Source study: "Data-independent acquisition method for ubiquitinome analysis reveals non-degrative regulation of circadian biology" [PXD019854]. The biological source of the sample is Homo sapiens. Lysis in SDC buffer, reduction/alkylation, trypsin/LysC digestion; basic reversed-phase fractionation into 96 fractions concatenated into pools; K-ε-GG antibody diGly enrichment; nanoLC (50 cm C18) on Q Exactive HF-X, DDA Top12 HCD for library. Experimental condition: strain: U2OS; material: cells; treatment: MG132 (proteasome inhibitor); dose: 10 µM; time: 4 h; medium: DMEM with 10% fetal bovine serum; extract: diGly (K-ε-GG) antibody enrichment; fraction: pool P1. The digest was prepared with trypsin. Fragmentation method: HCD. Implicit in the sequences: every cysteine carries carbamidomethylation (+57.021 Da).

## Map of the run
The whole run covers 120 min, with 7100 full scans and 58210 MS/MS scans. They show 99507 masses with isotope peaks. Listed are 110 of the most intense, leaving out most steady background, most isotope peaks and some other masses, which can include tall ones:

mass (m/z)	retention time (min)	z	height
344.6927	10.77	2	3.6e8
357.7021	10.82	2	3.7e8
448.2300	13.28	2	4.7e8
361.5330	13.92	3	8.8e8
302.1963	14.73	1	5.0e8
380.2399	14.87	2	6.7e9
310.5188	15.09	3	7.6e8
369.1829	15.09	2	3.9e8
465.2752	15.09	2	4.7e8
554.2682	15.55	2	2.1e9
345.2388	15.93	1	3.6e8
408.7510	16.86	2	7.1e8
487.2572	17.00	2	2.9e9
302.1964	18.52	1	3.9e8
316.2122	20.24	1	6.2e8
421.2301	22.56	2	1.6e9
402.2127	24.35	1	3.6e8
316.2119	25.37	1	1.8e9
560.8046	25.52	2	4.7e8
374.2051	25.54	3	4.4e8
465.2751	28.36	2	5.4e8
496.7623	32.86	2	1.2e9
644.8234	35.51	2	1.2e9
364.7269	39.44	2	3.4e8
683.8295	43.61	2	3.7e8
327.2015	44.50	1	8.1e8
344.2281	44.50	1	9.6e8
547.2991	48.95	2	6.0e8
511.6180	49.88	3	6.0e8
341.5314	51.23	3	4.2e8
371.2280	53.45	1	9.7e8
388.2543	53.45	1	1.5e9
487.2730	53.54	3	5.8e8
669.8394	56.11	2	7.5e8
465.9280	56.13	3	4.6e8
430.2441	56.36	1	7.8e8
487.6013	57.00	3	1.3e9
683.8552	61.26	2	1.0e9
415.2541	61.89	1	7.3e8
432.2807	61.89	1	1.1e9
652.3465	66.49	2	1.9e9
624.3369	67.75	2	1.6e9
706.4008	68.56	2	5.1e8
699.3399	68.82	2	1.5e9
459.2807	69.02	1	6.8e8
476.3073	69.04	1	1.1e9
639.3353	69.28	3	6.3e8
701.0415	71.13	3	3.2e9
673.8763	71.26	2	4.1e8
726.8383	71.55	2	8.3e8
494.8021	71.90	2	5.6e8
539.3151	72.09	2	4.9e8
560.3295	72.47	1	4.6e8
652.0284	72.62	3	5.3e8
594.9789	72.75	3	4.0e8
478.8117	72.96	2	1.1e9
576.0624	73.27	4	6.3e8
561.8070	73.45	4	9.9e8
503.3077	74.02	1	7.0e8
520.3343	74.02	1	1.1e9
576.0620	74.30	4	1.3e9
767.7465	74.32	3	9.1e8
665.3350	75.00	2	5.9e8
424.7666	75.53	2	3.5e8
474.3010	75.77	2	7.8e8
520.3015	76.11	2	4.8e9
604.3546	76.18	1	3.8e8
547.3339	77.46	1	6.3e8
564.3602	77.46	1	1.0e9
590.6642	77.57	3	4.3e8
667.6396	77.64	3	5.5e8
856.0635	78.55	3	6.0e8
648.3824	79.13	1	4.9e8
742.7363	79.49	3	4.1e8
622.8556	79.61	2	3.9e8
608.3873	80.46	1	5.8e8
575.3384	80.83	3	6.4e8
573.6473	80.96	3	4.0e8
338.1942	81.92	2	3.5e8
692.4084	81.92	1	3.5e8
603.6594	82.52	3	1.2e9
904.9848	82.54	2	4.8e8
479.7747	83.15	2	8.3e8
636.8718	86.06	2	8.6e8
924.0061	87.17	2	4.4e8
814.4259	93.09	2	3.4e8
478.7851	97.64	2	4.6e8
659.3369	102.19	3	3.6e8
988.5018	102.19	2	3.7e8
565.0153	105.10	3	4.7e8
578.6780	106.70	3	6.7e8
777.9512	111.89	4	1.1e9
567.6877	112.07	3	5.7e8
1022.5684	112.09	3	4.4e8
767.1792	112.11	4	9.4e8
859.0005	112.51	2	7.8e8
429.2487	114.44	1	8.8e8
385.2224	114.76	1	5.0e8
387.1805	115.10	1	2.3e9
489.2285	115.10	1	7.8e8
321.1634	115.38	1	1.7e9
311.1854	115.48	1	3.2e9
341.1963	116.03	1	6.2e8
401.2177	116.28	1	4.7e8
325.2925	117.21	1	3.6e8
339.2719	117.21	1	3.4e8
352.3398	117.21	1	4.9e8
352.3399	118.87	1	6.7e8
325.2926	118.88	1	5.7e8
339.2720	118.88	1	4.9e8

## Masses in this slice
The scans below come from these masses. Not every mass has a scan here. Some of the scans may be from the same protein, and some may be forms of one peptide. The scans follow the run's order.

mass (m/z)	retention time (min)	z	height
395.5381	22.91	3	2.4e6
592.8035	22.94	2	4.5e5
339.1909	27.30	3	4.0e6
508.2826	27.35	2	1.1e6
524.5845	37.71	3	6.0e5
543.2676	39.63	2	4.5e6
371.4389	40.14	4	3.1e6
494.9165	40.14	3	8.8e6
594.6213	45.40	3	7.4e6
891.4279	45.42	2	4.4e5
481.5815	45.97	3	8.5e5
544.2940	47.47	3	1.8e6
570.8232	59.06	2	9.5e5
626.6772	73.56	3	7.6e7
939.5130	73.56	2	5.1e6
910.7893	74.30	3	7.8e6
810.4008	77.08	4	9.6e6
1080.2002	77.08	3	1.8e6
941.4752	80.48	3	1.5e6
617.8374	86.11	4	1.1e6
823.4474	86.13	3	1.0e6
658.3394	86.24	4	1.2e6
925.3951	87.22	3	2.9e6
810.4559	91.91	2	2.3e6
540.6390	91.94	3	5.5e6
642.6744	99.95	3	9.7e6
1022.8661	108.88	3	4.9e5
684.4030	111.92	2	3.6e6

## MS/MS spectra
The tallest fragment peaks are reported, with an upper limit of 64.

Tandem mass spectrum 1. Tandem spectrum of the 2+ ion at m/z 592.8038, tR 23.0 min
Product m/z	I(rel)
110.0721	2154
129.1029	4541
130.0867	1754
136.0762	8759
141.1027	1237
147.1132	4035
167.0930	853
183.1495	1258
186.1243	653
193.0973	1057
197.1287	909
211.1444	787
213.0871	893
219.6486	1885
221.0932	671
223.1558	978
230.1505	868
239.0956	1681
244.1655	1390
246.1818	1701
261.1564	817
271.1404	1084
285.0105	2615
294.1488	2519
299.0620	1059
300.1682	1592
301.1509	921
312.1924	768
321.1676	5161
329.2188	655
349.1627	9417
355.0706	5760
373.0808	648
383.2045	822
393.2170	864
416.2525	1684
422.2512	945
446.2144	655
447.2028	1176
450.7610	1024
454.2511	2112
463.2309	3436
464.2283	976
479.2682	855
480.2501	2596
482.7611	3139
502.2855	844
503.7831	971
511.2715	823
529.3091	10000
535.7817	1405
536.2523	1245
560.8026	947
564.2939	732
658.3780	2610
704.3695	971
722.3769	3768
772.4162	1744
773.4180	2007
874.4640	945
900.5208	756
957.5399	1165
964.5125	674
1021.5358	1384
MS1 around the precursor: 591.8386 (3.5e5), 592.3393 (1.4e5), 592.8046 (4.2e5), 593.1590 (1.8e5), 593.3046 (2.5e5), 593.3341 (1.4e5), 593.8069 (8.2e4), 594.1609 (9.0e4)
Best hit: YGK[GG]ELSM[Oxidation]VK
Reliability: 99%
Alternative assignments: none found
Protein: Acid-sensing ion channel 1 (ASIC1, P78348)
Marked peaks: [(129.1029, "y1-H2O"), (130.0867, "y1-NH3"), (136.0762, "Y immonium"), (147.1132, "y1"), (193.0973, "a2"), (221.0932, "b2"), (246.1818, "y2"), (329.2188, "y3-CH4SO"), (393.2170, "y3"), (416.2525, "y4-CH4SO"), (450.7610, "y7-CH4SO²⁺"), (463.2309, "b3"), (480.2501, "y4"), (482.7611, "y7²⁺"), (511.2715, "y8²⁺"), (560.8026, "parent-CH4SO²⁺"), (658.3780, "y6-CH4SO"), (704.3695, "y6-H2O"), (722.3769, "y6"), (900.5208, "y7-CH4SO"), (957.5399, "y8-CH4SO"), (964.5125, "y7"), (1021.5358, "y8")]

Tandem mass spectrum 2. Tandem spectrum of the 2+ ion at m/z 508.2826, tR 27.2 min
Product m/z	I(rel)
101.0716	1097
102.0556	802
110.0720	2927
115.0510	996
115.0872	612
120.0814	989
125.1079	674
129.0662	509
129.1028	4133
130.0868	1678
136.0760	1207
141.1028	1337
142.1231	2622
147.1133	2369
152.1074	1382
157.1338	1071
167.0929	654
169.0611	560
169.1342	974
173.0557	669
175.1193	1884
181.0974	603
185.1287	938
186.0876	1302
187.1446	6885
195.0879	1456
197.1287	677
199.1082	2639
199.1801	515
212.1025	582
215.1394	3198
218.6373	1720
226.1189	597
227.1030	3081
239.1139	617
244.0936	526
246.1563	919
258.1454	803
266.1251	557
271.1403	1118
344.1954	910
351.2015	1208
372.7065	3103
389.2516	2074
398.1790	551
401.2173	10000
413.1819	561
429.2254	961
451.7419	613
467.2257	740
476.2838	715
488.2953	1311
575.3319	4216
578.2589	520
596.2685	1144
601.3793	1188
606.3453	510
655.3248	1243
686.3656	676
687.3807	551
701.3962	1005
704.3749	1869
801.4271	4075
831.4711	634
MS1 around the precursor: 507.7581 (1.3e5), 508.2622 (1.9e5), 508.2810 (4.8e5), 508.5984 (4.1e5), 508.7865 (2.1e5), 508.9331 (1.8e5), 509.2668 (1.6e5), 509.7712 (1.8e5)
Best hit: LTPEWK[GG]K
Reliability: 98%
Alternative assignments: none found
Protein: Protein disulfide-isomerase A6 (PDIA6, Q15084)
Marked peaks: [(102.0556, "E immonium"), (129.1028, "y1-H2O"), (130.0868, "y1-NH3"), (147.1133, "y1"), (187.1446, "a2"), (197.1287, "b2-H2O"), (215.1394, "b2"), (389.2516, "y2"), (401.2173, "y5²⁺"), (413.1819, "int. PEW"), (451.7419, "y6²⁺"), (575.3319, "y3"), (655.3248, "int. PEWK[GG]"), (686.3656, "y4-H2O"), (704.3749, "y4"), (801.4271, "y5")]

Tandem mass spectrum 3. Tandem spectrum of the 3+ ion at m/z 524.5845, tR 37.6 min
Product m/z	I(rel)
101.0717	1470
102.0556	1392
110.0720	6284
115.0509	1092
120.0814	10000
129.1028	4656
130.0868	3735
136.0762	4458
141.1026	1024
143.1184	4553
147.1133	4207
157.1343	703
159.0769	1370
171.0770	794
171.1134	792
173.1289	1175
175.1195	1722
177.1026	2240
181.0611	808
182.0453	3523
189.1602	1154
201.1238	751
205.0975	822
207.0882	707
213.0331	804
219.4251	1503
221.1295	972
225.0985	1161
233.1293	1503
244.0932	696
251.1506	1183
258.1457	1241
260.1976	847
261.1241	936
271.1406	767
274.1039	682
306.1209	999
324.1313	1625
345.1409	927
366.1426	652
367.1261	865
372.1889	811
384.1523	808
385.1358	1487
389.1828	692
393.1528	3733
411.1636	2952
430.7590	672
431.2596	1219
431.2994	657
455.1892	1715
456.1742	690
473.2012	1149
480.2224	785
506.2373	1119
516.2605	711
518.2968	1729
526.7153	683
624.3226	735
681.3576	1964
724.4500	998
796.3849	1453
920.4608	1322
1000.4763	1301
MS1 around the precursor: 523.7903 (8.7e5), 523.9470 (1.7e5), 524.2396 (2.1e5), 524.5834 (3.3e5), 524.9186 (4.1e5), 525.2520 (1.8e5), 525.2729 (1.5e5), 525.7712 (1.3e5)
Best hit: QDSAAVGFDYK[GG]EK
Reliability: 99%
Alternative assignments: none found
Protein: Src substrate cortactin (CTTN, Q14247)
Marked peaks: [(101.0717, "a1"), (102.0556, "E immonium"), (120.0814, "F immonium"), (129.1028, "y1-H2O"), (130.0868, "y1-NH3"), (136.0762, "Y immonium"), (147.1133, "y1"), (244.0932, "b2"), (258.1457, "y2-H2O"), (274.1039, "int. DSA"), (345.1409, "int. DSAA"), (384.1523, "b4-H2O"), (385.1358, "b4-NH3"), (455.1892, "b5-H2O"), (456.1742, "b5-NH3"), (473.2012, "b5"), (518.2968, "y3"), (681.3576, "y4"), (796.3849, "y5"), (1000.4763, "y7")]

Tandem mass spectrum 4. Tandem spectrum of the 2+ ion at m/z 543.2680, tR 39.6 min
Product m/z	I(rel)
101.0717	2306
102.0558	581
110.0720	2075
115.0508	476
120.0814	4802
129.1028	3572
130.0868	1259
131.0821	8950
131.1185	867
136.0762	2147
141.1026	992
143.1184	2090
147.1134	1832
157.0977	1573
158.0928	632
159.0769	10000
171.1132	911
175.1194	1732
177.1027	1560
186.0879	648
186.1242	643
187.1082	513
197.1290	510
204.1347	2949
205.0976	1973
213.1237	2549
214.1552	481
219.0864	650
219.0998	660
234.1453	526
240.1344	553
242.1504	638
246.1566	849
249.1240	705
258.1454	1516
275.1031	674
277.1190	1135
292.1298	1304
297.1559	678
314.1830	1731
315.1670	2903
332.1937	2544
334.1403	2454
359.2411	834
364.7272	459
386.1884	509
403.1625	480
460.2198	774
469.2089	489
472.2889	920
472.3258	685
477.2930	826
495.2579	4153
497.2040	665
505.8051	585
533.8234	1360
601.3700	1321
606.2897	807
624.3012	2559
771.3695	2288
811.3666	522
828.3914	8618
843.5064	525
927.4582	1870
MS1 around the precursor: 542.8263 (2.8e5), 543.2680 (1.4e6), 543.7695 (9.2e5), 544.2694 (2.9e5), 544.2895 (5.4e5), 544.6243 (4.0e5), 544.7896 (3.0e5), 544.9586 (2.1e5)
Best hit: SAVGFEYQGK
Reliability: 99%
Alternative assignments: none found
Protein: Src substrate cortactin (CTTN, Q14247)
Marked peaks: [(101.0717, "Q immonium"), (102.0558, "E immonium"), (120.0814, "F immonium"), (129.1028, "y1-H2O"), (130.0868, "y1-NH3"), (131.0821, "a2"), (136.0762, "Y immonium"), (143.1184, "int. AV-CO"), (147.1134, "y1"), (157.0977, "int. VG"), (158.0928, "int. QG-CO"), (159.0769, "b2"), (171.1132, "int. AV"), (177.1027, "int. GF-CO"), (186.0879, "int. QG"), (186.1242, "y2-H2O"), (187.1082, "y2-NH3"), (204.1347, "y2"), (205.0976, "int. GF"), (240.1344, "b3-H2O"), (249.1240, "int. FE-CO"), (258.1454, "b3"), (277.1190, "int. FE"), (292.1298, "int. YQ"), (297.1559, "b4-H2O"), (314.1830, "y3-H2O"), (315.1670, "b4"), (332.1937, "y3"), (334.1403, "int. GFE"), (386.1884, "y6²⁺"), (495.2579, "y4"), (497.2040, "int. GFEY"), (606.2897, "y5-H2O"), (624.3012, "y5"), (771.3695, "y6"), (811.3666, "y7-NH3"), (828.3914, "y7"), (927.4582, "y8")]

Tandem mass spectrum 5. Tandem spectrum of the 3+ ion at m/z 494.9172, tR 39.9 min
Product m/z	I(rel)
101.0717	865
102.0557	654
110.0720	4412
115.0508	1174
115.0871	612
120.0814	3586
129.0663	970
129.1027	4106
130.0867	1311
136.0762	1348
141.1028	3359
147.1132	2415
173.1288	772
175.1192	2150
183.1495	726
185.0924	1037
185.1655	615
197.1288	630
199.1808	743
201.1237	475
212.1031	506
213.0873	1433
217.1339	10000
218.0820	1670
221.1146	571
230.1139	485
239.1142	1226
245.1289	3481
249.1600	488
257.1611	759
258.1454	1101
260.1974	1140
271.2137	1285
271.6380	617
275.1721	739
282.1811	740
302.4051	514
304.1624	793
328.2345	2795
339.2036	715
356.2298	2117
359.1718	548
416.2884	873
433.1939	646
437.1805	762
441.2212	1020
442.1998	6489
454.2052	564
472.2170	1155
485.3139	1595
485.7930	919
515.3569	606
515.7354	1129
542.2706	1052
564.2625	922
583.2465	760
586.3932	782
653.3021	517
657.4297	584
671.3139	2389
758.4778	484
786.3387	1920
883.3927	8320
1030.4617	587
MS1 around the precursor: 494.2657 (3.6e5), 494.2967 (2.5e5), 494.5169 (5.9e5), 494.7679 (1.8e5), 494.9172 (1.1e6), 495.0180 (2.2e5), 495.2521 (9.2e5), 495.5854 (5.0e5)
Best hit: K[GG]LPFPDETHER
Reliability: 99%
Alternative assignments: none found
Protein: GPI-anchor transamidase component GPAA1 (GPAA1, O43292)
Marked peaks: [(102.0557, "E immonium"), (110.0720, "H immonium"), (120.0814, "F immonium"), (175.1192, "y1"), (185.0924, "int. PD-CO"), (213.0873, "int. PD"), (217.1339, "int. PF-CO"), (221.1146, "y3²⁺"), (239.1142, "int. TH"), (245.1289, "int. PF"), (271.6380, "y4²⁺"), (304.1624, "y2"), (328.2345, "a2"), (339.2036, "b2-NH3"), (356.2298, "b2"), (433.1939, "y7-H2O²⁺"), (441.2212, "y3"), (442.1998, "y7²⁺"), (515.7354, "y8²⁺"), (542.2706, "y4"), (564.2625, "y9²⁺"), (653.3021, "y5-H2O"), (671.3139, "y5"), (786.3387, "y6"), (883.3927, "y7"), (1030.4617, "y8")]
Further peaks fit a co-eluting peptide: QTTAAVGVLK (2+), giving y1 147.1132, b2 230.1139, y2 260.1974, y4 416.2884, y5 515.3569, y6 586.3932, y7 657.4297, y8 758.4778

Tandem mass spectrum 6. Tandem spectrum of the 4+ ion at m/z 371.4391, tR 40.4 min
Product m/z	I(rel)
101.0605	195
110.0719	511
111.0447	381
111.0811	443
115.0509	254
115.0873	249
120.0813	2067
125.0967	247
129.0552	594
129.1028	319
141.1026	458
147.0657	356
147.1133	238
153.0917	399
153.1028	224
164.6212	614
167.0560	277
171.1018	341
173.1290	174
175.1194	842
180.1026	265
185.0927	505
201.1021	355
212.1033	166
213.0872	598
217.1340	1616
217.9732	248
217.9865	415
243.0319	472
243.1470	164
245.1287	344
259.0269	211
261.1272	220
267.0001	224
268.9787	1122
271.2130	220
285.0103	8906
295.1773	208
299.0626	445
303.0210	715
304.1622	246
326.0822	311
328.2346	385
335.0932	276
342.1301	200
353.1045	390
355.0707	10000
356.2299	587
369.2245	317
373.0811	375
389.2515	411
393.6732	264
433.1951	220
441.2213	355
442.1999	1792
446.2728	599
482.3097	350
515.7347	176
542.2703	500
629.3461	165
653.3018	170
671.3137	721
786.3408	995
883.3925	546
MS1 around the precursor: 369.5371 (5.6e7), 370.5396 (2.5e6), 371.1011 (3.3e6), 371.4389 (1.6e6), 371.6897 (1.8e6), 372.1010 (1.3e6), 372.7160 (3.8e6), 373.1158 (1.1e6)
Same neutral mass as scan 5, in a different charge state and at about the same time. The peaks in common include scan 5's y2, y3, y4, y5, y6, y7, y7²⁺ and y8²⁺.
Best hit: K[GG]LPFPDETHER
Reliability: 99%
Alternative assignments: none found
Protein: GPI-anchor transamidase component GPAA1 (GPAA1, O43292)
Marked peaks: [(110.0719, "H immonium"), (120.0813, "F immonium"), (175.1194, "y1"), (304.1622, "y2"), (328.2346, "a2"), (342.1301, "int. PDE"), (356.2299, "b2"), (393.6732, "y6²⁺"), (433.1951, "y7-H2O²⁺"), (441.2213, "y3"), (442.1999, "y7²⁺"), (515.7347, "y8²⁺"), (542.2703, "y4"), (653.3018, "y5-H2O"), (671.3137, "y5"), (786.3408, "y6"), (883.3925, "y7")]

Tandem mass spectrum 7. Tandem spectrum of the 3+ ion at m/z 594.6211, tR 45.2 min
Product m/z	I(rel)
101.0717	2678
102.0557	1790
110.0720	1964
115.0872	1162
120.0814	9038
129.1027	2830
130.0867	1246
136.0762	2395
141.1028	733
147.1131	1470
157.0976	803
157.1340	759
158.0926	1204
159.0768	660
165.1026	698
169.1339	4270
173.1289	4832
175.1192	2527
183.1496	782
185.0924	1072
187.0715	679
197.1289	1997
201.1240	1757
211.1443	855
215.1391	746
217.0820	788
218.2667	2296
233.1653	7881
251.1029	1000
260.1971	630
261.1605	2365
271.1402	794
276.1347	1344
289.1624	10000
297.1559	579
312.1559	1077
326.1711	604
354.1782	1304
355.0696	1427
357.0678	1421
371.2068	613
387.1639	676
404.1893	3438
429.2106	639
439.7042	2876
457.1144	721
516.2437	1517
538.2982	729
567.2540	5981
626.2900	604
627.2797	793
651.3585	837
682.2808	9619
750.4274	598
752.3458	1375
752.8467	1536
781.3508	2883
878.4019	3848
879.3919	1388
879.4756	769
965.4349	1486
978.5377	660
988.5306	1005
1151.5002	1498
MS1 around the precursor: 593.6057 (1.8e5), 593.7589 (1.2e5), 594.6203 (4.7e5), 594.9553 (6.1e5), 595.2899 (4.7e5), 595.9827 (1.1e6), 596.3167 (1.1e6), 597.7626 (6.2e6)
Best hit: IFQK[GG]GESPVDYDGGR
Reliability: 99%
Alternative assignments: none found
Protein: Protein disulfide-isomerase A6 (PDIA6, Q15084)
Marked peaks: [(101.0717, "Q immonium"), (102.0557, "E immonium"), (120.0814, "F immonium"), (136.0762, "Y immonium"), (157.0976, "int. SP-CO"), (158.0926, "y1-NH3"), (159.0768, "int. GE-CO"), (169.1339, "int. PV-CO"), (175.1192, "y1"), (185.0924, "int. SP"), (187.0715, "int. GE"), (197.1289, "int. PV"), (217.0820, "int. ES"), (233.1653, "a2"), (261.1605, "b2"), (276.1347, "int. FQ"), (289.1624, "y3"), (312.1559, "int. PVD"), (371.2068, "b3-H2O"), (387.1639, "y4-NH3"), (404.1893, "y4"), (429.2106, "int. K[GG]GE"), (439.7042, "y8²⁺"), (516.2437, "int. K[GG]GES"), (567.2540, "y5"), (682.2808, "y6"), (752.3458, "y13-H2O²⁺"), (752.8467, "y13-H2O²⁺+i"), (781.3508, "y7"), (878.4019, "y8"), (965.4349, "y9"), (1151.5002, "y11")]

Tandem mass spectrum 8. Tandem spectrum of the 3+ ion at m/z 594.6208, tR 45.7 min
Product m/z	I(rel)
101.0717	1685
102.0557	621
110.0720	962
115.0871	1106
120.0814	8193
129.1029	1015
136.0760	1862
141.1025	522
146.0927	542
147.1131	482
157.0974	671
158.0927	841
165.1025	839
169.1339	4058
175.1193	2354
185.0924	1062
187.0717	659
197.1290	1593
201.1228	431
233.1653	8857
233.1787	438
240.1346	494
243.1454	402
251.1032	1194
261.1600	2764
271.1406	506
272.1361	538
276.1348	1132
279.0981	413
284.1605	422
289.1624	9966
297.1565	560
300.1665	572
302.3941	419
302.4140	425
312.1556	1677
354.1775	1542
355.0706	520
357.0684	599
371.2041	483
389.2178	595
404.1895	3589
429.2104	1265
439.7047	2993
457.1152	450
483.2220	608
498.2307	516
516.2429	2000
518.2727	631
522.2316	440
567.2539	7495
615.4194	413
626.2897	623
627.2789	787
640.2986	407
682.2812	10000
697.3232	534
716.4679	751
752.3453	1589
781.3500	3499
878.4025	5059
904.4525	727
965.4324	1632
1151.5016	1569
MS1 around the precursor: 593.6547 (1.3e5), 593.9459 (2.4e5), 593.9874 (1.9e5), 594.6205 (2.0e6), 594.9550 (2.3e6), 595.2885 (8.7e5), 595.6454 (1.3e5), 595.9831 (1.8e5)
Same precursor as scan 7. Shared peaks include that scan's y4, y5, y6, y7, y8, y8²⁺, y9 and y11.
Best hit: IFQK[GG]GESPVDYDGGR
Reliability: 99%
Alternative assignments: none found
Protein: Protein disulfide-isomerase A6 (PDIA6, Q15084)
Marked peaks: [(101.0717, "Q immonium"), (102.0557, "E immonium"), (120.0814, "F immonium"), (136.0760, "Y immonium"), (157.0974, "int. SP-CO"), (158.0927, "y1-NH3"), (169.1339, "int. PV-CO"), (175.1193, "y1"), (185.0924, "int. SP"), (187.0717, "int. GE"), (197.1290, "int. PV"), (233.1653, "a2"), (251.1032, "int. DY-CO"), (261.1600, "b2"), (272.1361, "y3-NH3"), (276.1348, "int. FQ"), (279.0981, "int. DY"), (284.1605, "int. SPV"), (289.1624, "y3"), (300.1665, "int. K[GG]G"), (312.1556, "int. PVD"), (371.2041, "int. QK[GG]"), (389.2178, "b3"), (404.1895, "y4"), (429.2104, "int. K[GG]GE"), (439.7047, "y8²⁺"), (483.2220, "y9²⁺"), (516.2429, "int. K[GG]GES"), (518.2727, "int. FQK[GG]"), (567.2539, "y5"), (682.2812, "y6"), (697.3232, "y12²⁺"), (752.3453, "y13-H2O²⁺"), (781.3500, "y7"), (878.4025, "y8"), (904.4525, "b7"), (965.4324, "y9"), (1151.5016, "y11")]

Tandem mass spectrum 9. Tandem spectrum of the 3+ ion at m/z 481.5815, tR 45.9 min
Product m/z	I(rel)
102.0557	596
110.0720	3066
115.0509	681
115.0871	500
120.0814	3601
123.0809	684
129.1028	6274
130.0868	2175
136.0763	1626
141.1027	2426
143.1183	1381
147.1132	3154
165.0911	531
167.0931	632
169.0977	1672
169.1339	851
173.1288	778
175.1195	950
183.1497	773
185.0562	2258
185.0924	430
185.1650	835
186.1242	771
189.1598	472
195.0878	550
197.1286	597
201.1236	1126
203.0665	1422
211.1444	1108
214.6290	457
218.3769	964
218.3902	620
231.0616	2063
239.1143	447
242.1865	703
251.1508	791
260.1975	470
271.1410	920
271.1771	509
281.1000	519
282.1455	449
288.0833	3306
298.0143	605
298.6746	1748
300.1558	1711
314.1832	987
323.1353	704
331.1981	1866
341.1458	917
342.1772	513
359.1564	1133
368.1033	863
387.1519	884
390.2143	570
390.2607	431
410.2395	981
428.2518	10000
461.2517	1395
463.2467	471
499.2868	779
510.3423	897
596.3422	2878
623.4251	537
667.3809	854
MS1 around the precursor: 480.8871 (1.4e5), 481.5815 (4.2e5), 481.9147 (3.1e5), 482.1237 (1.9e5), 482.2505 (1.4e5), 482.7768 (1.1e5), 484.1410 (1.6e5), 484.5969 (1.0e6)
Best hit: DDGVFK[GG]APAPPSK
Reliability: 99%
Alternative assignments: none found
Protein: Wings apart-like protein homolog (WAPL, Q7Z5K2)
Marked peaks: [(120.0814, "F immonium"), (129.1028, "y1-H2O"), (130.0868, "y1-NH3"), (141.1027, "int. AP-CO"), (147.1132, "y1"), (169.0977, "int. AP"), (185.0924, "int. PS"), (203.0665, "a2"), (214.6290, "y4²⁺"), (231.0616, "b2"), (282.1455, "int. PPS"), (288.0833, "b3"), (298.6746, "y6²⁺"), (314.1832, "int. K[GG]A"), (331.1981, "y3"), (359.1564, "a4"), (387.1519, "b4"), (390.2143, "int. FK[GG]"), (410.2395, "y4-H2O"), (428.2518, "y4"), (461.2517, "int. FK[GG]A"), (499.2868, "y5"), (596.3422, "y6"), (667.3809, "y7")]

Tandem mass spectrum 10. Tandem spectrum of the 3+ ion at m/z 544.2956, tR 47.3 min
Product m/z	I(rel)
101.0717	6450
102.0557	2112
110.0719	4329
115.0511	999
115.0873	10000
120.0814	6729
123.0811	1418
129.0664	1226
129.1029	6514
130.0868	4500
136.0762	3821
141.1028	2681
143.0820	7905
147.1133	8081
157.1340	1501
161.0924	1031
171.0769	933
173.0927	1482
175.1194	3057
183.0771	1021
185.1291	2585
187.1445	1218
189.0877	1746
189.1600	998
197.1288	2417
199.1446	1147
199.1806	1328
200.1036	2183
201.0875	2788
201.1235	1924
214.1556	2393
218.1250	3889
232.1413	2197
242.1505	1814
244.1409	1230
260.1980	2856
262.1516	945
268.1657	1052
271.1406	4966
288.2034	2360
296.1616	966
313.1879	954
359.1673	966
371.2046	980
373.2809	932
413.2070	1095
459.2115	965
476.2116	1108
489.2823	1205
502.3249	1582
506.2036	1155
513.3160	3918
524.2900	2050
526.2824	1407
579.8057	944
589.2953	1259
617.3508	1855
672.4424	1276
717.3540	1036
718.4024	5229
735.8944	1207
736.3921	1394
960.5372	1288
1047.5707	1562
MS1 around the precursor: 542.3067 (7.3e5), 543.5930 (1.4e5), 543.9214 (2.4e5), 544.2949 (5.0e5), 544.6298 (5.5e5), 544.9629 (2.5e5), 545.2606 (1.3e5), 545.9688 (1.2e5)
Best hit: AAQLAESK[GG]TDELIK
Reliability: 99%
Alternative assignments: none found
Protein: Wings apart-like protein homolog (WAPL, Q7Z5K2)
Marked peaks: [(101.0717, "Q immonium"), (102.0557, "E immonium"), (115.0873, "a2"), (129.1029, "y1-H2O"), (130.0868, "y1-NH3"), (143.0820, "b2"), (147.1133, "y1"), (187.1445, "y3²⁺"), (260.1980, "y2"), (271.1406, "b3"), (313.1879, "int. AQL"), (373.2809, "y3"), (459.2115, "int. TDEL"), (502.3249, "y4"), (524.2900, "y8²⁺"), (579.8057, "y9-H2O²⁺"), (617.3508, "y5"), (718.4024, "y6"), (735.8944, "y12-H2O²⁺"), (736.3921, "y12-NH3²⁺"), (960.5372, "y7"), (1047.5707, "y8")]

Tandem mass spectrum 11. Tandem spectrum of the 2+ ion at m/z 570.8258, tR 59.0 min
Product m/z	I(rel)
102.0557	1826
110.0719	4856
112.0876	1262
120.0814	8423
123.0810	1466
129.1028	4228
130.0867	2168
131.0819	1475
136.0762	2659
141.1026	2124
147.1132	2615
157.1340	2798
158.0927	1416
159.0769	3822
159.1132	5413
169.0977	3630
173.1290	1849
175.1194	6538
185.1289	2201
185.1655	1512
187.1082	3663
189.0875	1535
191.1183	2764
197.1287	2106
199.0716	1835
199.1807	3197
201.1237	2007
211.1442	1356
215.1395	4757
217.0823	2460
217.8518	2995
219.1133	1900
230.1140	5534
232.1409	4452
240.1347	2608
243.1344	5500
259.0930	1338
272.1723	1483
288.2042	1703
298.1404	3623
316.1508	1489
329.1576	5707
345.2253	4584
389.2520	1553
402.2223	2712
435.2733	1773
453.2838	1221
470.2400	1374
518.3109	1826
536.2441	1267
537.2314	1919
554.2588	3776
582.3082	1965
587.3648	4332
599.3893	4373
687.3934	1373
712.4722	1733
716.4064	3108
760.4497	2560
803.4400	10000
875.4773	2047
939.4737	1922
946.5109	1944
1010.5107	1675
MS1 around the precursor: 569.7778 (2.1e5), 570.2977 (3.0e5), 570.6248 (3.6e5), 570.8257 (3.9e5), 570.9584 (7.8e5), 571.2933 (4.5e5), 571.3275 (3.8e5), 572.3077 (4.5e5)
Best hit: [Gln->pyro-Glu]-QIISEK[GG]LGR
Reliability: 99%
Alternative assignments: none found
Protein: Arfaptin-1 (ARFIP1, P53367)
Marked peaks: [(102.0557, "E immonium"), (112.0876, "R-NH3 immonium"), (158.0927, "y1-NH3"), (175.1194, "y1"), (197.1287, "a2"), (232.1409, "y2"), (345.2253, "y3"), (402.2223, "y6²⁺"), (587.3648, "y4"), (716.4064, "y5"), (803.4400, "y6")]

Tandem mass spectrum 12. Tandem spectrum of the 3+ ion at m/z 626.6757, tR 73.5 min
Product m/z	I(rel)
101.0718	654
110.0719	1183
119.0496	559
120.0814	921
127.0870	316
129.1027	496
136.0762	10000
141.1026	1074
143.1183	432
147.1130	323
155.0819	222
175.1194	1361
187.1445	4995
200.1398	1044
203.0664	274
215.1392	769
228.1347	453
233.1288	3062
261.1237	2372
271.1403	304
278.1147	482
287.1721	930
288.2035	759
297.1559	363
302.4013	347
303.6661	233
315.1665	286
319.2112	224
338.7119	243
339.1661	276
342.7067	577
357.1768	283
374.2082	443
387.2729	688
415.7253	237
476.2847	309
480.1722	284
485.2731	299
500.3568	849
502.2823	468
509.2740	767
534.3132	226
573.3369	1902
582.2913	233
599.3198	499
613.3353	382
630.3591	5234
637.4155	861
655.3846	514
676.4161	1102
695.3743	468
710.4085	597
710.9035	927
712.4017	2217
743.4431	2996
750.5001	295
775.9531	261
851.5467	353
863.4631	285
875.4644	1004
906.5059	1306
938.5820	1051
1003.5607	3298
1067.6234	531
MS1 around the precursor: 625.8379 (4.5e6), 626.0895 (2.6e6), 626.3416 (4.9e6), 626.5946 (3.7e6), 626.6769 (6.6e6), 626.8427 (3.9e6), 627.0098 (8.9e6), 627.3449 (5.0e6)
Best hit: LK[GG]ENLYPYLGPSTLR
Reliability: 99%
Alternative assignments: none found
Protein: Vacuolar protein sorting-associated protein 45 (VPS45, Q9NRW7)
Marked peaks: [(127.0870, "int. GP-CO"), (136.0762, "Y immonium"), (155.0819, "int. GP"), (175.1194, "y1"), (187.1445, "int. TL-CO"), (200.1398, "int. NL-CO"), (215.1392, "int. TL"), (228.1347, "int. NL"), (233.1288, "int. YP-CO"), (261.1237, "int. YP"), (287.1721, "y5²⁺"), (288.2035, "y2"), (339.1661, "int. ENL-H2O"), (357.1768, "int. ENL"), (374.2082, "int. LYP"), (476.2847, "y4"), (485.2731, "b3"), (502.2823, "y9²⁺"), (573.3369, "y5"), (582.2913, "b4-NH3"), (599.3198, "b4"), (613.3353, "y6-NH3"), (630.3591, "y6"), (695.3743, "b5-NH3"), (712.4017, "b5"), (743.4431, "y7"), (875.4644, "b6"), (906.5059, "y8"), (1003.5607, "y9")]

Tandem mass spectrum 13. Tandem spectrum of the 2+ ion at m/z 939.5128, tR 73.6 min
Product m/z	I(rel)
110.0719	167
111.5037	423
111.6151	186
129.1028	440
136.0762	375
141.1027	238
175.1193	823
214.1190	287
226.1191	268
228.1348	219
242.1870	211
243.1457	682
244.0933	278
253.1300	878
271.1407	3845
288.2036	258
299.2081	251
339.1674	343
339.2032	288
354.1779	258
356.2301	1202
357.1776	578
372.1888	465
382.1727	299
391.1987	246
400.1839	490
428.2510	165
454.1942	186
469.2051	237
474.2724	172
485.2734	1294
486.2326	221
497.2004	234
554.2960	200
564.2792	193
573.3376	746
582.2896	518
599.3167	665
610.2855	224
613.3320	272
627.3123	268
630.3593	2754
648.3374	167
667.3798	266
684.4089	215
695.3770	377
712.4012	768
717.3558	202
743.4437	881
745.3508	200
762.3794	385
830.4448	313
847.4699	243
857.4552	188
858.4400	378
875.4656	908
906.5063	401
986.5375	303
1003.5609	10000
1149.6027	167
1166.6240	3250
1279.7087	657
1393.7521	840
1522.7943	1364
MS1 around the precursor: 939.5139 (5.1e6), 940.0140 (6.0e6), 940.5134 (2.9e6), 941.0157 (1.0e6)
The same neutral mass as scan 12, at another charge and at about the same time. Shared peaks include that scan's b6, y1, y2, y5, y6, y7, y8 and y9.
Best hit: LK[GG]ENLYPYLGPSTLR
Reliability: 99%
Alternative assignments: none found
Protein: Vacuolar protein sorting-associated protein 45 (VPS45, Q9NRW7)
Marked peaks: [(136.0762, "Y immonium"), (175.1193, "y1"), (228.1348, "int. NL"), (244.0933, "int. EN"), (288.2036, "y2"), (339.1674, "int. ENL-H2O"), (339.2032, "b2-NH3"), (354.1779, "int. K[GG]E-H2O"), (356.2301, "b2"), (357.1776, "int. ENL"), (372.1888, "int. K[GG]E"), (391.1987, "int. NLY"), (485.2734, "b3"), (486.2326, "int. K[GG]EN"), (573.3376, "y5"), (582.2896, "b4-NH3"), (599.3167, "b4"), (613.3320, "y6-NH3"), (630.3593, "y6"), (684.4089, "a5"), (695.3770, "b5-NH3"), (712.4012, "b5"), (743.4437, "y7"), (847.4699, "a6"), (857.4552, "b6-H2O"), (858.4400, "b6-NH3"), (875.4656, "b6"), (906.5063, "y8"), (986.5375, "y9-NH3"), (1003.5609, "y9"), (1149.6027, "y10-NH3"), (1166.6240, "y10"), (1279.7087, "y11"), (1393.7521, "y12"), (1522.7943, "y13")]

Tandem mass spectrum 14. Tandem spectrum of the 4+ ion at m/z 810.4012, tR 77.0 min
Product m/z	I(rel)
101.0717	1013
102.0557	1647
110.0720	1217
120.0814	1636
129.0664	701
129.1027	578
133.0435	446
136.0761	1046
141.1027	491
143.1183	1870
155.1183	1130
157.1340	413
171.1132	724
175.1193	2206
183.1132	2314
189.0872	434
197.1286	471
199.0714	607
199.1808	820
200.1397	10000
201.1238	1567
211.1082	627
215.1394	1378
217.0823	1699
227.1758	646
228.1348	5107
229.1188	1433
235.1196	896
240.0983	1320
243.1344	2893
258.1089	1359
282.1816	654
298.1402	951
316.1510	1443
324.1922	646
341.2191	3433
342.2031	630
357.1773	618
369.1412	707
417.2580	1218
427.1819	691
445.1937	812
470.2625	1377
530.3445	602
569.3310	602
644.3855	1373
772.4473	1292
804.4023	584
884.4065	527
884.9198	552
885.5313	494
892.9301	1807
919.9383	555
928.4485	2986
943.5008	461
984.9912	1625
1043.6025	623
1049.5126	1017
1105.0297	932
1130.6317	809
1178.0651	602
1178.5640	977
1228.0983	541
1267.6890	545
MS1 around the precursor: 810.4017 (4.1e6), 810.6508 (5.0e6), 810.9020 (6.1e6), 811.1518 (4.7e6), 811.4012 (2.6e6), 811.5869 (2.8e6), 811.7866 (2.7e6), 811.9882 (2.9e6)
Best hit: NLLEVSEVEQELACQNDHSSALQNIK[GG]R
Reliability: 99%
Alternative assignments: none found
Protein: Vacuolar protein sorting-associated protein 45 (VPS45, Q9NRW7)
Marked peaks: [(101.0717, "Q immonium"), (102.0557, "E immonium"), (110.0720, "H immonium"), (133.0435, "C(cam) immonium"), (175.1193, "y1"), (189.0872, "int. SE-CO"), (199.0714, "int. SE-H2O"), (199.1808, "int. LL-CO"), (200.1397, "a2"), (201.1238, "int. EV-CO"), (211.1082, "b2-NH3"), (215.1394, "int. LE-CO"), (217.0823, "int. SE"), (227.1758, "int. LL"), (228.1348, "b2"), (229.1188, "int. EV"), (240.0983, "int. EQ-H2O"), (243.1344, "int. LE"), (258.1089, "int. EQ"), (298.1402, "int. EVS-H2O"), (316.1510, "int. EVS"), (324.1922, "b3-NH3"), (341.2191, "b3"), (342.2031, "int. LEV"), (357.1773, "int. VEQ"), (417.2580, "y2"), (445.1937, "int. EVSE"), (470.2625, "b4"), (530.3445, "y3"), (569.3310, "b5"), (644.3855, "y4"), (772.4473, "y5"), (804.4023, "y13-NH3²⁺"), (885.5313, "y6"), (892.9301, "y14²⁺"), (919.9383, "y15-NH3²⁺"), (928.4485, "y15²⁺"), (984.9912, "y16²⁺"), (1043.6025, "y8"), (1049.5126, "y17²⁺"), (1105.0297, "y18-NH3²⁺"), (1130.6317, "y9"), (1178.0651, "y19²⁺"), (1178.5640, "y19²⁺+i"), (1267.6890, "y10")]

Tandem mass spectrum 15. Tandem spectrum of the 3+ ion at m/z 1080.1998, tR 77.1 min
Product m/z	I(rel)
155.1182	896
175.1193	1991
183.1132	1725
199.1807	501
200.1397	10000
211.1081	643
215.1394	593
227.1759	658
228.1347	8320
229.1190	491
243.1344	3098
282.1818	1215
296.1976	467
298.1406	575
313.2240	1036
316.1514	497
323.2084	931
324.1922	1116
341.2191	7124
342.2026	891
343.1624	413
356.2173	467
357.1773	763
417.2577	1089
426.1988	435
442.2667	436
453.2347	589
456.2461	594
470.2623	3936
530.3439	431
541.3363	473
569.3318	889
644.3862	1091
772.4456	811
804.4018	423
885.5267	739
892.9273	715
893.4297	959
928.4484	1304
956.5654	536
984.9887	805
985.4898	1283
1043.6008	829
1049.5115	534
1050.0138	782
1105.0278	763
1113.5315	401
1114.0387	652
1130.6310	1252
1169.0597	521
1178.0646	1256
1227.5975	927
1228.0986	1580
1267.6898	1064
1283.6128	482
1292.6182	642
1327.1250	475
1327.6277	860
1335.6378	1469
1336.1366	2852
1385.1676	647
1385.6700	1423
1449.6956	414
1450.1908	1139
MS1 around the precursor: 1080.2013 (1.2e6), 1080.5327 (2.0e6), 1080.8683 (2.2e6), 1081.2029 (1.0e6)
Same neutral mass as scan 14, at another charge and at about the same time. Shared peaks include scan 14's y8, y9, y10, y14²⁺, y15²⁺, y16²⁺, y17²⁺ and y19²⁺.
Best hit: NLLEVSEVEQELACQNDHSSALQNIK[GG]R
Reliability: 99%
Alternative assignments: none found
Protein: Vacuolar protein sorting-associated protein 45 (VPS45, Q9NRW7)
Marked peaks: [(175.1193, "y1"), (199.1807, "int. LL-CO"), (200.1397, "a2"), (211.1081, "b2-NH3"), (215.1394, "int. LE-CO"), (227.1759, "int. LL"), (228.1347, "b2"), (229.1190, "int. EV"), (243.1344, "int. LE"), (298.1406, "int. EVS-H2O"), (313.2240, "a3"), (316.1514, "int. EVS"), (323.2084, "b3-H2O"), (324.1922, "b3-NH3"), (341.2191, "b3"), (342.2026, "int. LEV"), (356.2173, "int. LLE"), (357.1773, "int. VEQ"), (417.2577, "y2"), (442.2667, "a4"), (453.2347, "b4-NH3"), (470.2623, "b4"), (530.3439, "y3"), (541.3363, "a5"), (569.3318, "b5"), (644.3862, "y4"), (772.4456, "y5"), (804.4018, "y13-NH3²⁺"), (885.5267, "y6"), (892.9273, "y14²⁺"), (893.4297, "y14²⁺+i"), (928.4484, "y15²⁺"), (956.5654, "y7"), (984.9887, "y16²⁺"), (985.4898, "y16²⁺+i"), (1043.6008, "y8"), (1049.5115, "y17²⁺"), (1050.0138, "y17²⁺+i"), (1105.0278, "y18-NH3²⁺"), (1113.5315, "y18²⁺"), (1114.0387, "y18²⁺+i"), (1130.6310, "y9"), (1169.0597, "y19-H2O²⁺"), (1178.0646, "y19²⁺"), (1227.5975, "y20²⁺"), (1228.0986, "y20²⁺+i"), (1267.6898, "y10"), (1283.6128, "y21-NH3²⁺"), (1327.1250, "y22-NH3²⁺"), (1327.6277, "y22-NH3²⁺+i"), (1335.6378, "y22²⁺"), (1336.1366, "y22²⁺+i"), (1385.1676, "y23²⁺"), (1385.6700, "y23²⁺+i"), (1449.6956, "y24²⁺"), (1450.1908, "y24²⁺+i")]

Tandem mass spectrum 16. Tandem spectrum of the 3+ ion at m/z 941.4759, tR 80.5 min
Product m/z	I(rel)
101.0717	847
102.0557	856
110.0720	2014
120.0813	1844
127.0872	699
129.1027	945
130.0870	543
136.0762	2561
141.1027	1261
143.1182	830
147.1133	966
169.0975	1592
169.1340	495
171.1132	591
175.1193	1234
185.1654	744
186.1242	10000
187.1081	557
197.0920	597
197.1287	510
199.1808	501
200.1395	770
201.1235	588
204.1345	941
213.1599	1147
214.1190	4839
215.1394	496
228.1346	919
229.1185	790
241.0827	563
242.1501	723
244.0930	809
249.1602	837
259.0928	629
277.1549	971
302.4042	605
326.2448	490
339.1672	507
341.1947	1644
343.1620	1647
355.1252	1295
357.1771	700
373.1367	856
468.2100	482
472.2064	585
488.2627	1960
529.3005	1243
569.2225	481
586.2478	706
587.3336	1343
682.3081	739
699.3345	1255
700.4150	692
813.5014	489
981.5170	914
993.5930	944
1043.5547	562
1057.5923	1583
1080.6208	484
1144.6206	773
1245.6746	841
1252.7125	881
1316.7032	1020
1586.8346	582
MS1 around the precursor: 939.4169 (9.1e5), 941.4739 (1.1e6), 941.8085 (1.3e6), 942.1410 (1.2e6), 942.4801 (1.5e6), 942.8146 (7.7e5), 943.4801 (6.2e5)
Best hit: NVEENLYSSSLGGGVATSPM[Oxidation]LIVFHGK
Reliability: 99%
Alternative assignments: none found
Protein: Glycosyltransferase 8 domain-containing protein 2 (GLT8D2, Q9H1C3)
Marked peaks: [(102.0557, "E immonium"), (110.0720, "H immonium"), (120.0813, "F immonium"), (129.1027, "y1-H2O"), (130.0870, "y1-NH3"), (136.0762, "Y immonium"), (143.1182, "int. LG-CO"), (147.1133, "y1"), (171.1132, "int. LG"), (185.1654, "int. IV-CO"), (186.1242, "a2"), (187.1081, "y2-NH3"), (197.0920, "b2-NH3"), (200.1395, "int. NL-CO"), (201.1235, "int. SL"), (204.1345, "y2"), (213.1599, "int. IV"), (214.1190, "b2"), (228.1346, "int. NL"), (229.1185, "int. VE"), (241.0827, "int. EE-H2O"), (244.0930, "int. EN"), (249.1602, "int. LY-CO"), (259.0928, "int. EE"), (277.1549, "int. LY"), (326.2448, "int. LIV"), (339.1672, "int. ENL-H2O"), (341.1947, "y3"), (343.1620, "b3"), (355.1252, "int. EEN-H2O"), (357.1771, "int. ENL"), (373.1367, "int. EEN"), (472.2064, "b4"), (488.2627, "y4"), (529.3005, "y9²⁺"), (569.2225, "b5-NH3"), (586.2478, "b5"), (587.3336, "y5"), (682.3081, "b6-NH3"), (699.3345, "b6"), (700.4150, "y6"), (813.5014, "y7"), (993.5930, "y9-CH4SO"), (1057.5923, "y9"), (1080.6208, "y10-CH4SO"), (1144.6206, "y10"), (1245.6746, "y11"), (1252.7125, "y12-CH4SO"), (1316.7032, "y12"), (1586.8346, "y16")]

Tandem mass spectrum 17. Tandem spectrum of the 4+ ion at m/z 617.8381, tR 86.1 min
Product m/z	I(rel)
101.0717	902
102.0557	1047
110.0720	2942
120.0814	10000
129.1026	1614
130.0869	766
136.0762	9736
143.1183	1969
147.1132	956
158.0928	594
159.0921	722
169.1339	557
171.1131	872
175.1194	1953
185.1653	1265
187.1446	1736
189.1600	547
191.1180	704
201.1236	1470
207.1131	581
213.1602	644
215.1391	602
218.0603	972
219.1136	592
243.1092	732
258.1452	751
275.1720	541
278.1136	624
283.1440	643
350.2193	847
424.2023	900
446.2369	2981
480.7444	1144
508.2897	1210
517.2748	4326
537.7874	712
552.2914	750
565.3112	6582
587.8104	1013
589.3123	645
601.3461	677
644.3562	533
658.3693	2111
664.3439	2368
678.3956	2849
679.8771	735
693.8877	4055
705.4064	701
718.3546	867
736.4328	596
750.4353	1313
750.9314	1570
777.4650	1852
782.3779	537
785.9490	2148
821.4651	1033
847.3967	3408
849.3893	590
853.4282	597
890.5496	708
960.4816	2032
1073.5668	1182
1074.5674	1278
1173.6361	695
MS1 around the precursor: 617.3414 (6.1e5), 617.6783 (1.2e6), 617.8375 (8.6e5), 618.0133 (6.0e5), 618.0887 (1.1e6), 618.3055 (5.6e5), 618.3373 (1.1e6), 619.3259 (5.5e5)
Best hit: VLHNQLVLFHNAIAAYFAGNQK
Reliability: 99%
Alternative assignments: none found
Protein: Arfaptin-1 (ARFIP1, P53367)
Marked peaks: [(101.0717, "Q immonium"), (110.0720, "H immonium"), (120.0814, "F immonium"), (129.1026, "y1-H2O"), (130.0869, "y1-NH3"), (136.0762, "Y immonium"), (147.1132, "y1"), (185.1653, "a2"), (191.1180, "int. FA-CO"), (213.1602, "b2"), (219.1136, "int. FA"), (243.1092, "int. NQ"), (258.1452, "y2-NH3"), (275.1720, "y2"), (350.2193, "b3"), (446.2369, "y4"), (517.2748, "y5"), (601.3461, "b10²⁺"), (658.3693, "b11²⁺"), (664.3439, "y6"), (693.8877, "b12²⁺"), (705.4064, "b6"), (750.4353, "b13²⁺"), (750.9314, "b13²⁺+i"), (785.9490, "b14²⁺"), (821.4651, "b15²⁺")]

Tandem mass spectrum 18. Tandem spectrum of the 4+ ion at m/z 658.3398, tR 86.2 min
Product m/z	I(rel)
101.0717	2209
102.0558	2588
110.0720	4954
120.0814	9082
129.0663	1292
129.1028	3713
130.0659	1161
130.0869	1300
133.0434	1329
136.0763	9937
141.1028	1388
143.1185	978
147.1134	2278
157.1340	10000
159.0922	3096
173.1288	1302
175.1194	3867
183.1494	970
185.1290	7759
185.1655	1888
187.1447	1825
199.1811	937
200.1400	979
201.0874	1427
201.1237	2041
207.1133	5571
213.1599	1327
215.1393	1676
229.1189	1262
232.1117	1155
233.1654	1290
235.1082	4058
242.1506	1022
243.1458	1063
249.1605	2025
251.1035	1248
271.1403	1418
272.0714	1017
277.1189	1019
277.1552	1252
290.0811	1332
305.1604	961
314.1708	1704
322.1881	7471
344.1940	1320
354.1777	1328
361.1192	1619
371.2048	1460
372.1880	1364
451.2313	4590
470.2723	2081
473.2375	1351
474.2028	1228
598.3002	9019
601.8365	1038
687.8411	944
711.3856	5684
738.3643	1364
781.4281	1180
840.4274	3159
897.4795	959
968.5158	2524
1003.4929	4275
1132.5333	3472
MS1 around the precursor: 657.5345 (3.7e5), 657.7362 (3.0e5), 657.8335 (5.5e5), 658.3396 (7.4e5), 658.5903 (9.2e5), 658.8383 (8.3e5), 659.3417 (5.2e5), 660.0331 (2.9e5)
Best hit: LAECVK[GG]QVITK[GG]EYELFEFR
Reliability: 90%
Alternative assignments: none found
Protein: Vacuolar protein sorting-associated protein 45 (VPS45, Q9NRW7)
Marked peaks: [(101.0717, "Q immonium"), (102.0558, "E immonium"), (120.0814, "F immonium"), (133.0434, "C(cam) immonium"), (136.0763, "Y immonium"), (157.1340, "a2"), (175.1194, "y1"), (185.1290, "b2"), (185.1655, "int. VI-CO"), (187.1447, "int. IT-CO"), (201.0874, "int. AE"), (213.1599, "int. VI"), (215.1393, "int. IT"), (272.0714, "int. EC-H2O"), (277.1189, "int. FE"), (290.0811, "int. EC"), (305.1604, "y2-NH3"), (314.1708, "b3"), (322.1881, "y2"), (344.1940, "int. TK[GG]"), (354.1777, "int. K[GG]E-H2O"), (361.1192, "int. AEC"), (371.2048, "int. K[GG]Q"), (372.1880, "int. K[GG]E"), (451.2313, "y3"), (470.2723, "int. VK[GG]Q"), (473.2375, "int. TK[GG]E"), (474.2028, "b4"), (598.3002, "y4"), (687.8411, "y9²⁺"), (711.3856, "y5"), (738.3643, "y10²⁺"), (840.4274, "y6"), (1003.4929, "y7"), (1132.5333, "y8")]

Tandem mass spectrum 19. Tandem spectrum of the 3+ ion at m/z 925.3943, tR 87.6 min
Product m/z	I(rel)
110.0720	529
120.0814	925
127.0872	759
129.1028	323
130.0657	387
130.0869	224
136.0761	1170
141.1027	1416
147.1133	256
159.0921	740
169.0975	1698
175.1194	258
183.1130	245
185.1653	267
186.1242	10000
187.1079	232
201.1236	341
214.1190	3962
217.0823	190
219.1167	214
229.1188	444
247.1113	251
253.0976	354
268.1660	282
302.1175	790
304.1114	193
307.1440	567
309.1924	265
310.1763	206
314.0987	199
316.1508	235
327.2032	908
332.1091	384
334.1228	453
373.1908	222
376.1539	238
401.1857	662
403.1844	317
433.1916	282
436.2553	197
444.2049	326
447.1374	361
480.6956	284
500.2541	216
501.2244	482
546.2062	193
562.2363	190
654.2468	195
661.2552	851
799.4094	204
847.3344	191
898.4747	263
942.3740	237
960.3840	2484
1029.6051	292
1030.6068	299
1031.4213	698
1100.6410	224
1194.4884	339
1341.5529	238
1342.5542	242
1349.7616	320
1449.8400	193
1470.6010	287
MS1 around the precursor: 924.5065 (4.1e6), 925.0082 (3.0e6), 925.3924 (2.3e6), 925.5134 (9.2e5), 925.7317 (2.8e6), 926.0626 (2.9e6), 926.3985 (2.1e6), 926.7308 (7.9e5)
Best hit: NVLDSEDVWM[Oxidation]VEFYAP[Oxidation]WCGHCK
Reliability: 50%
Alternative assignments: NVLDSEDVWM[Oxidation]VEFYAPW[Oxidation]CGHCK (30%); NVLDSEDVW[Oxidation]MVEFYAP[Oxidation]WCGHCK (5%); other (15%)
Too few site-determining ions to place the modification firmly.
Protein: Protein disulfide-isomerase A6 (PDIA6, Q15084)
Marked peaks, assuming the first: [(110.0720, "H immonium"), (120.0814, "F immonium"), (129.1028, "y1-H2O"), (130.0869, "y1-NH3"), (136.0761, "Y immonium"), (147.1133, "y1"), (159.0921, "W immonium"), (186.1242, "a2"), (201.1236, "int. LD-CO"), (214.1190, "b2"), (217.0823, "int. SE"), (219.1167, "int. M[Oxidation]V-CO"), (229.1188, "int. LD"), (247.1113, "int. M[Oxidation]V"), (307.1440, "y2"), (309.1924, "b3-H2O"), (310.1763, "b3-NH3"), (314.0987, "int. DSE-H2O"), (316.1508, "int. LDS"), (327.2032, "b3"), (332.1091, "int. DSE"), (334.1228, "int. WM[Oxidation]"), (376.1539, "int. M[Oxidation]VE"), (401.1857, "int. DVW"), (433.1916, "int. VWM[Oxidation]"), (444.2049, "y3"), (447.1374, "int. DSED"), (480.6956, "y7²⁺"), (501.2244, "y4"), (562.2363, "int. WM[Oxidation]VE"), (654.2468, "int. P[Oxidation]WCGH"), (661.2552, "y5"), (847.3344, "y6"), (960.3840, "y7"), (1031.4213, "y8"), (1194.4884, "y9"), (1341.5529, "y10"), (1342.5542, "y10+i"), (1470.6010, "y11")]

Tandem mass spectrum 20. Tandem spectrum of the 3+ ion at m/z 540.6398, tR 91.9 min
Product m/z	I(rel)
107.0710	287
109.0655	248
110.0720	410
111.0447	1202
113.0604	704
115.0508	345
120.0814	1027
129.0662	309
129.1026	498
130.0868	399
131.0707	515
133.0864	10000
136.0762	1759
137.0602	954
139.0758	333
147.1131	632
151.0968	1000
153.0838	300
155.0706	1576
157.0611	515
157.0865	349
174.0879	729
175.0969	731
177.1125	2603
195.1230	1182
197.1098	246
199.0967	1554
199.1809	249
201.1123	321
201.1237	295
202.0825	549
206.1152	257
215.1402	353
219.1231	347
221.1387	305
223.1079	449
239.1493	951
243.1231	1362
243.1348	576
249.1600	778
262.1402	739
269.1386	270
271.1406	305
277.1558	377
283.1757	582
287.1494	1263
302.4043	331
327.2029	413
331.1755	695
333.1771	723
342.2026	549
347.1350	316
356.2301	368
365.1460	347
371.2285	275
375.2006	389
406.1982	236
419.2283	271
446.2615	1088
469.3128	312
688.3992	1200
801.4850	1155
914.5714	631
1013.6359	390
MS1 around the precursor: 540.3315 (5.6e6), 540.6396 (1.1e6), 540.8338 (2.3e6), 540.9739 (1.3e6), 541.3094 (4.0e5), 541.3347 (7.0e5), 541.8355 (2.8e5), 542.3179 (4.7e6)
Best hit: NSYLEVLLK[GG]LADK
Reliability: 99%
Alternative assignments: none found
Protein: Protein disulfide-isomerase A6 (PDIA6, Q15084)
Marked peaks: [(129.1026, "y1-H2O"), (130.0868, "y1-NH3"), (136.0762, "Y immonium"), (147.1131, "y1"), (174.0879, "a2"), (202.0825, "b2"), (262.1402, "y2"), (333.1771, "y3"), (342.2026, "int. LEV"), (347.1350, "b3-H2O"), (365.1460, "b3"), (406.1982, "int. YLE"), (446.2615, "y4"), (469.3128, "int. LLK[GG]"), (688.3992, "y5"), (801.4850, "y6"), (914.5714, "y7"), (1013.6359, "y8")]

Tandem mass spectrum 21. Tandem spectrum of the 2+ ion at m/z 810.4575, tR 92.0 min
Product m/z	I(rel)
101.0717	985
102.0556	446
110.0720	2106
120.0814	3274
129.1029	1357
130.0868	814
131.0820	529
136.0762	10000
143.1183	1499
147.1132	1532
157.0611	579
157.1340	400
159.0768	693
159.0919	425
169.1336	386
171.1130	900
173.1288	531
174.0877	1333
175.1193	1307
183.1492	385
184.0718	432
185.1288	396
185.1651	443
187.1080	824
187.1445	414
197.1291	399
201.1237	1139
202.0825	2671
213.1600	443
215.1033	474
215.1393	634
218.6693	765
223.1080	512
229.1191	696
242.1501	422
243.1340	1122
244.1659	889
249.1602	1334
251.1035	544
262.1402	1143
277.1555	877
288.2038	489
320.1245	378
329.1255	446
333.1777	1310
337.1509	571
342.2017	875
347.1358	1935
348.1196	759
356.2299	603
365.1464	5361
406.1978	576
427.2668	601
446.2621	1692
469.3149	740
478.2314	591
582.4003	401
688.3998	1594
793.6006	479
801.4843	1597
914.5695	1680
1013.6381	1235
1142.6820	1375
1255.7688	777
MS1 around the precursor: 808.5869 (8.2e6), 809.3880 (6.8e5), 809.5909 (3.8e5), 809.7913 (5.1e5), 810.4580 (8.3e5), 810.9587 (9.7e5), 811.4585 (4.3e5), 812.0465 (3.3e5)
Same neutral mass as scan 20, in a different charge state and at about the same time. Shared peaks include that scan's y1, y2, y3, y4, y5, y6, y7 and y8.
Best hit: NSYLEVLLK[GG]LADK
Reliability: 99%
Alternative assignments: none found
Protein: Protein disulfide-isomerase A6 (PDIA6, Q15084)
Marked peaks: [(102.0556, "E immonium"), (129.1029, "y1-H2O"), (130.0868, "y1-NH3"), (136.0762, "Y immonium"), (147.1132, "y1"), (157.1340, "int. LA-CO"), (174.0877, "a2"), (184.0718, "b2-H2O"), (185.1288, "int. LA"), (185.1651, "int. VL-CO"), (201.1237, "int. EV-CO"), (202.0825, "b2"), (213.1600, "int. VL"), (215.1393, "int. LE-CO"), (223.1080, "int. SY-CO"), (229.1191, "int. EV"), (243.1340, "int. LE"), (249.1602, "int. YL-CO"), (251.1035, "int. SY"), (262.1402, "y2"), (277.1555, "int. YL"), (333.1777, "y3"), (337.1509, "a3"), (342.2017, "int. LEV"), (347.1358, "b3-H2O"), (348.1196, "b3-NH3"), (356.2299, "int. LK[GG]"), (365.1464, "b3"), (406.1978, "int. YLE"), (427.2668, "int. K[GG]LA"), (446.2621, "y4"), (469.3149, "int. LLK[GG]"), (478.2314, "b4"), (582.4003, "int. LLK[GG]L"), (688.3998, "y5"), (801.4843, "y6"), (914.5695, "y7"), (1013.6381, "y8"), (1142.6820, "y9"), (1255.7688, "y10")]

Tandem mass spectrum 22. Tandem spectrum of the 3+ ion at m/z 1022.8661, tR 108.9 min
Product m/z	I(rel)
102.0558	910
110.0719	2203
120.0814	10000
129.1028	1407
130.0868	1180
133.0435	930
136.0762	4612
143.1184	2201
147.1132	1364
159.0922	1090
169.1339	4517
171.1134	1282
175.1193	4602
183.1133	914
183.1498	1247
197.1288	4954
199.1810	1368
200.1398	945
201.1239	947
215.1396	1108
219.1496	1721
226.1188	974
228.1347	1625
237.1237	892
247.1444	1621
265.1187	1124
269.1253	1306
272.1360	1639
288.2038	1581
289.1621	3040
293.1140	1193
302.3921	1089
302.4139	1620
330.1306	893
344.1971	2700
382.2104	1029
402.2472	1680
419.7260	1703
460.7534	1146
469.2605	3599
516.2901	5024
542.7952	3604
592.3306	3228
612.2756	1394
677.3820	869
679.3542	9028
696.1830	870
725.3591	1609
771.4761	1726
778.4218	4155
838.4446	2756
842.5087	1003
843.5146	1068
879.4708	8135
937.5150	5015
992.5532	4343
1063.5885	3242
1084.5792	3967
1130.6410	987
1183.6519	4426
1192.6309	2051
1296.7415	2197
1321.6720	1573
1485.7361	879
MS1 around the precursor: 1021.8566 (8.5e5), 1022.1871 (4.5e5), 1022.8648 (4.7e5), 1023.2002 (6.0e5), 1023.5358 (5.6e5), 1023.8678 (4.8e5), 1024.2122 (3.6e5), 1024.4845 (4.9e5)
Best hit: DRPQDIIVFVIGGATYEEALTVYNLNR
Reliability: 99%
Alternative assignments: none found
Protein: Vacuolar protein sorting-associated protein 45 (VPS45, Q9NRW7)
Marked peaks: [(102.0558, "E immonium"), (120.0814, "F immonium"), (136.0762, "Y immonium"), (143.1184, "int. IG-CO"), (171.1134, "int. IG"), (175.1193, "y1"), (183.1133, "int. TV-H2O"), (197.1288, "int. LT-H2O"), (200.1398, "int. NL-CO"), (201.1239, "int. TV"), (215.1396, "int. LT"), (219.1496, "int. VF-CO"), (226.1188, "int. PQ"), (228.1347, "int. NL"), (237.1237, "int. TY-CO"), (247.1444, "int. VF"), (265.1187, "int. TY"), (272.1360, "b2"), (289.1621, "y2"), (293.1140, "int. YE"), (330.1306, "int. EEA"), (402.2472, "y3"), (419.7260, "b7²⁺"), (469.2605, "b8²⁺"), (516.2901, "y4"), (542.7952, "b9²⁺"), (592.3306, "b10²⁺"), (612.2756, "b5"), (677.3820, "b12²⁺"), (679.3542, "y5"), (725.3591, "b6"), (778.4218, "y6"), (838.4446, "b7"), (879.4708, "y7"), (937.5150, "b8"), (992.5532, "y8"), (1063.5885, "y9"), (1084.5792, "b9"), (1183.6519, "b10"), (1192.6309, "y10"), (1296.7415, "b11"), (1321.6720, "y11")]

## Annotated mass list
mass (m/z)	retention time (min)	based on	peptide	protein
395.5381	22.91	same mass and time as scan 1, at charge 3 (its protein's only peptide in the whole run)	YGK[GG]ELSM[Oxidation]VK	ASIC1 (rests on one peptide)
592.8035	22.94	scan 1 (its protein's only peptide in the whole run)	YGK[GG]ELSM[Oxidation]VK	ASIC1 (rests on one peptide)
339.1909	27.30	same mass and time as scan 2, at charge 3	LTPEWK[GG]K	PDIA6
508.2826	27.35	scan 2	LTPEWK[GG]K	PDIA6
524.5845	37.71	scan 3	QDSAAVGFDYK[GG]EK	CTTN
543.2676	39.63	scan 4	SAVGFEYQGK	CTTN
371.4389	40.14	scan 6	K[GG]LPFPDETHER	GPAA1
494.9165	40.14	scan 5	K[GG]LPFPDETHER	GPAA1
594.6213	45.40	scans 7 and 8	IFQK[GG]GESPVDYDGGR	PDIA6
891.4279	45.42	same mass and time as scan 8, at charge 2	IFQK[GG]GESPVDYDGGR	PDIA6
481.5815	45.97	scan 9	DDGVFK[GG]APAPPSK	WAPL
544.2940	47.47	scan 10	AAQLAESK[GG]TDELIK	WAPL
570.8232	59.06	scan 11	[Gln->pyro-Glu]-QIISEK[GG]LGR	ARFIP1
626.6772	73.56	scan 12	LK[GG]ENLYPYLGPSTLR	VPS45
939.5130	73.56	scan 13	LK[GG]ENLYPYLGPSTLR	VPS45
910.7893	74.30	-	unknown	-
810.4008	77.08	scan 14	NLLEVSEVEQELACQNDHSSALQNIK[GG]R	VPS45
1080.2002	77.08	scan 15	NLLEVSEVEQELACQNDHSSALQNIK[GG]R	VPS45
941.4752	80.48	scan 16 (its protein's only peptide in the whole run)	NVEENLYSSSLGGGVATSPM[Oxidation]LIVFHGK	GLT8D2 (rests on one peptide)
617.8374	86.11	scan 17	VLHNQLVLFHNAIAAYFAGNQK	ARFIP1
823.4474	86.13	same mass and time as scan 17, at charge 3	VLHNQLVLFHNAIAAYFAGNQK	ARFIP1
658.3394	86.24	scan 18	LAECVK[GG]QVITK[GG]EYELFEFR	VPS45
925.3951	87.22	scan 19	NVLDSEDVWM[Oxidation]VEFYAP[Oxidation]WCGHCK (site uncertain)	PDIA6
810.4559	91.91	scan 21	NSYLEVLLK[GG]LADK	PDIA6
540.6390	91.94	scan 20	NSYLEVLLK[GG]LADK	PDIA6
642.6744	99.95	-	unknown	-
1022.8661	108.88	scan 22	DRPQDIIVFVIGGATYEEALTVYNLNR	VPS45
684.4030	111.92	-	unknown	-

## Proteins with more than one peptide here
- Scans 2, 7, 8, 19, 20 and 21: 4 peptides of Protein disulfide-isomerase A6 (PDIA6, Q15084). These scans cover residues 61-67, 173-194, 242-256 and 314-326 of its 440 residues.
- Scans 3 and 4: 2 peptides of Src substrate cortactin (CTTN, Q14247). These scans cover residues 135-144 and 280-292 of its 550 residues.
- Scans 9 and 10: 2 peptides of Wings apart-like protein homolog (WAPL, Q7Z5K2). These scans cover residues 592-604 and 1046-1059 of its 1190 residues.
- Scans 11 and 17: 2 peptides of Arfaptin-1 (ARFIP1, P53367). These scans cover residues 141-149 and 325-346 of its 373 residues.
- Scans 12, 13, 14, 15, 18 and 22: 4 peptides of Vacuolar protein sorting-associated protein 45 (VPS45, Q9NRW7). These scans cover residues 187-205, 346-372 and 482-523 of its 570 residues.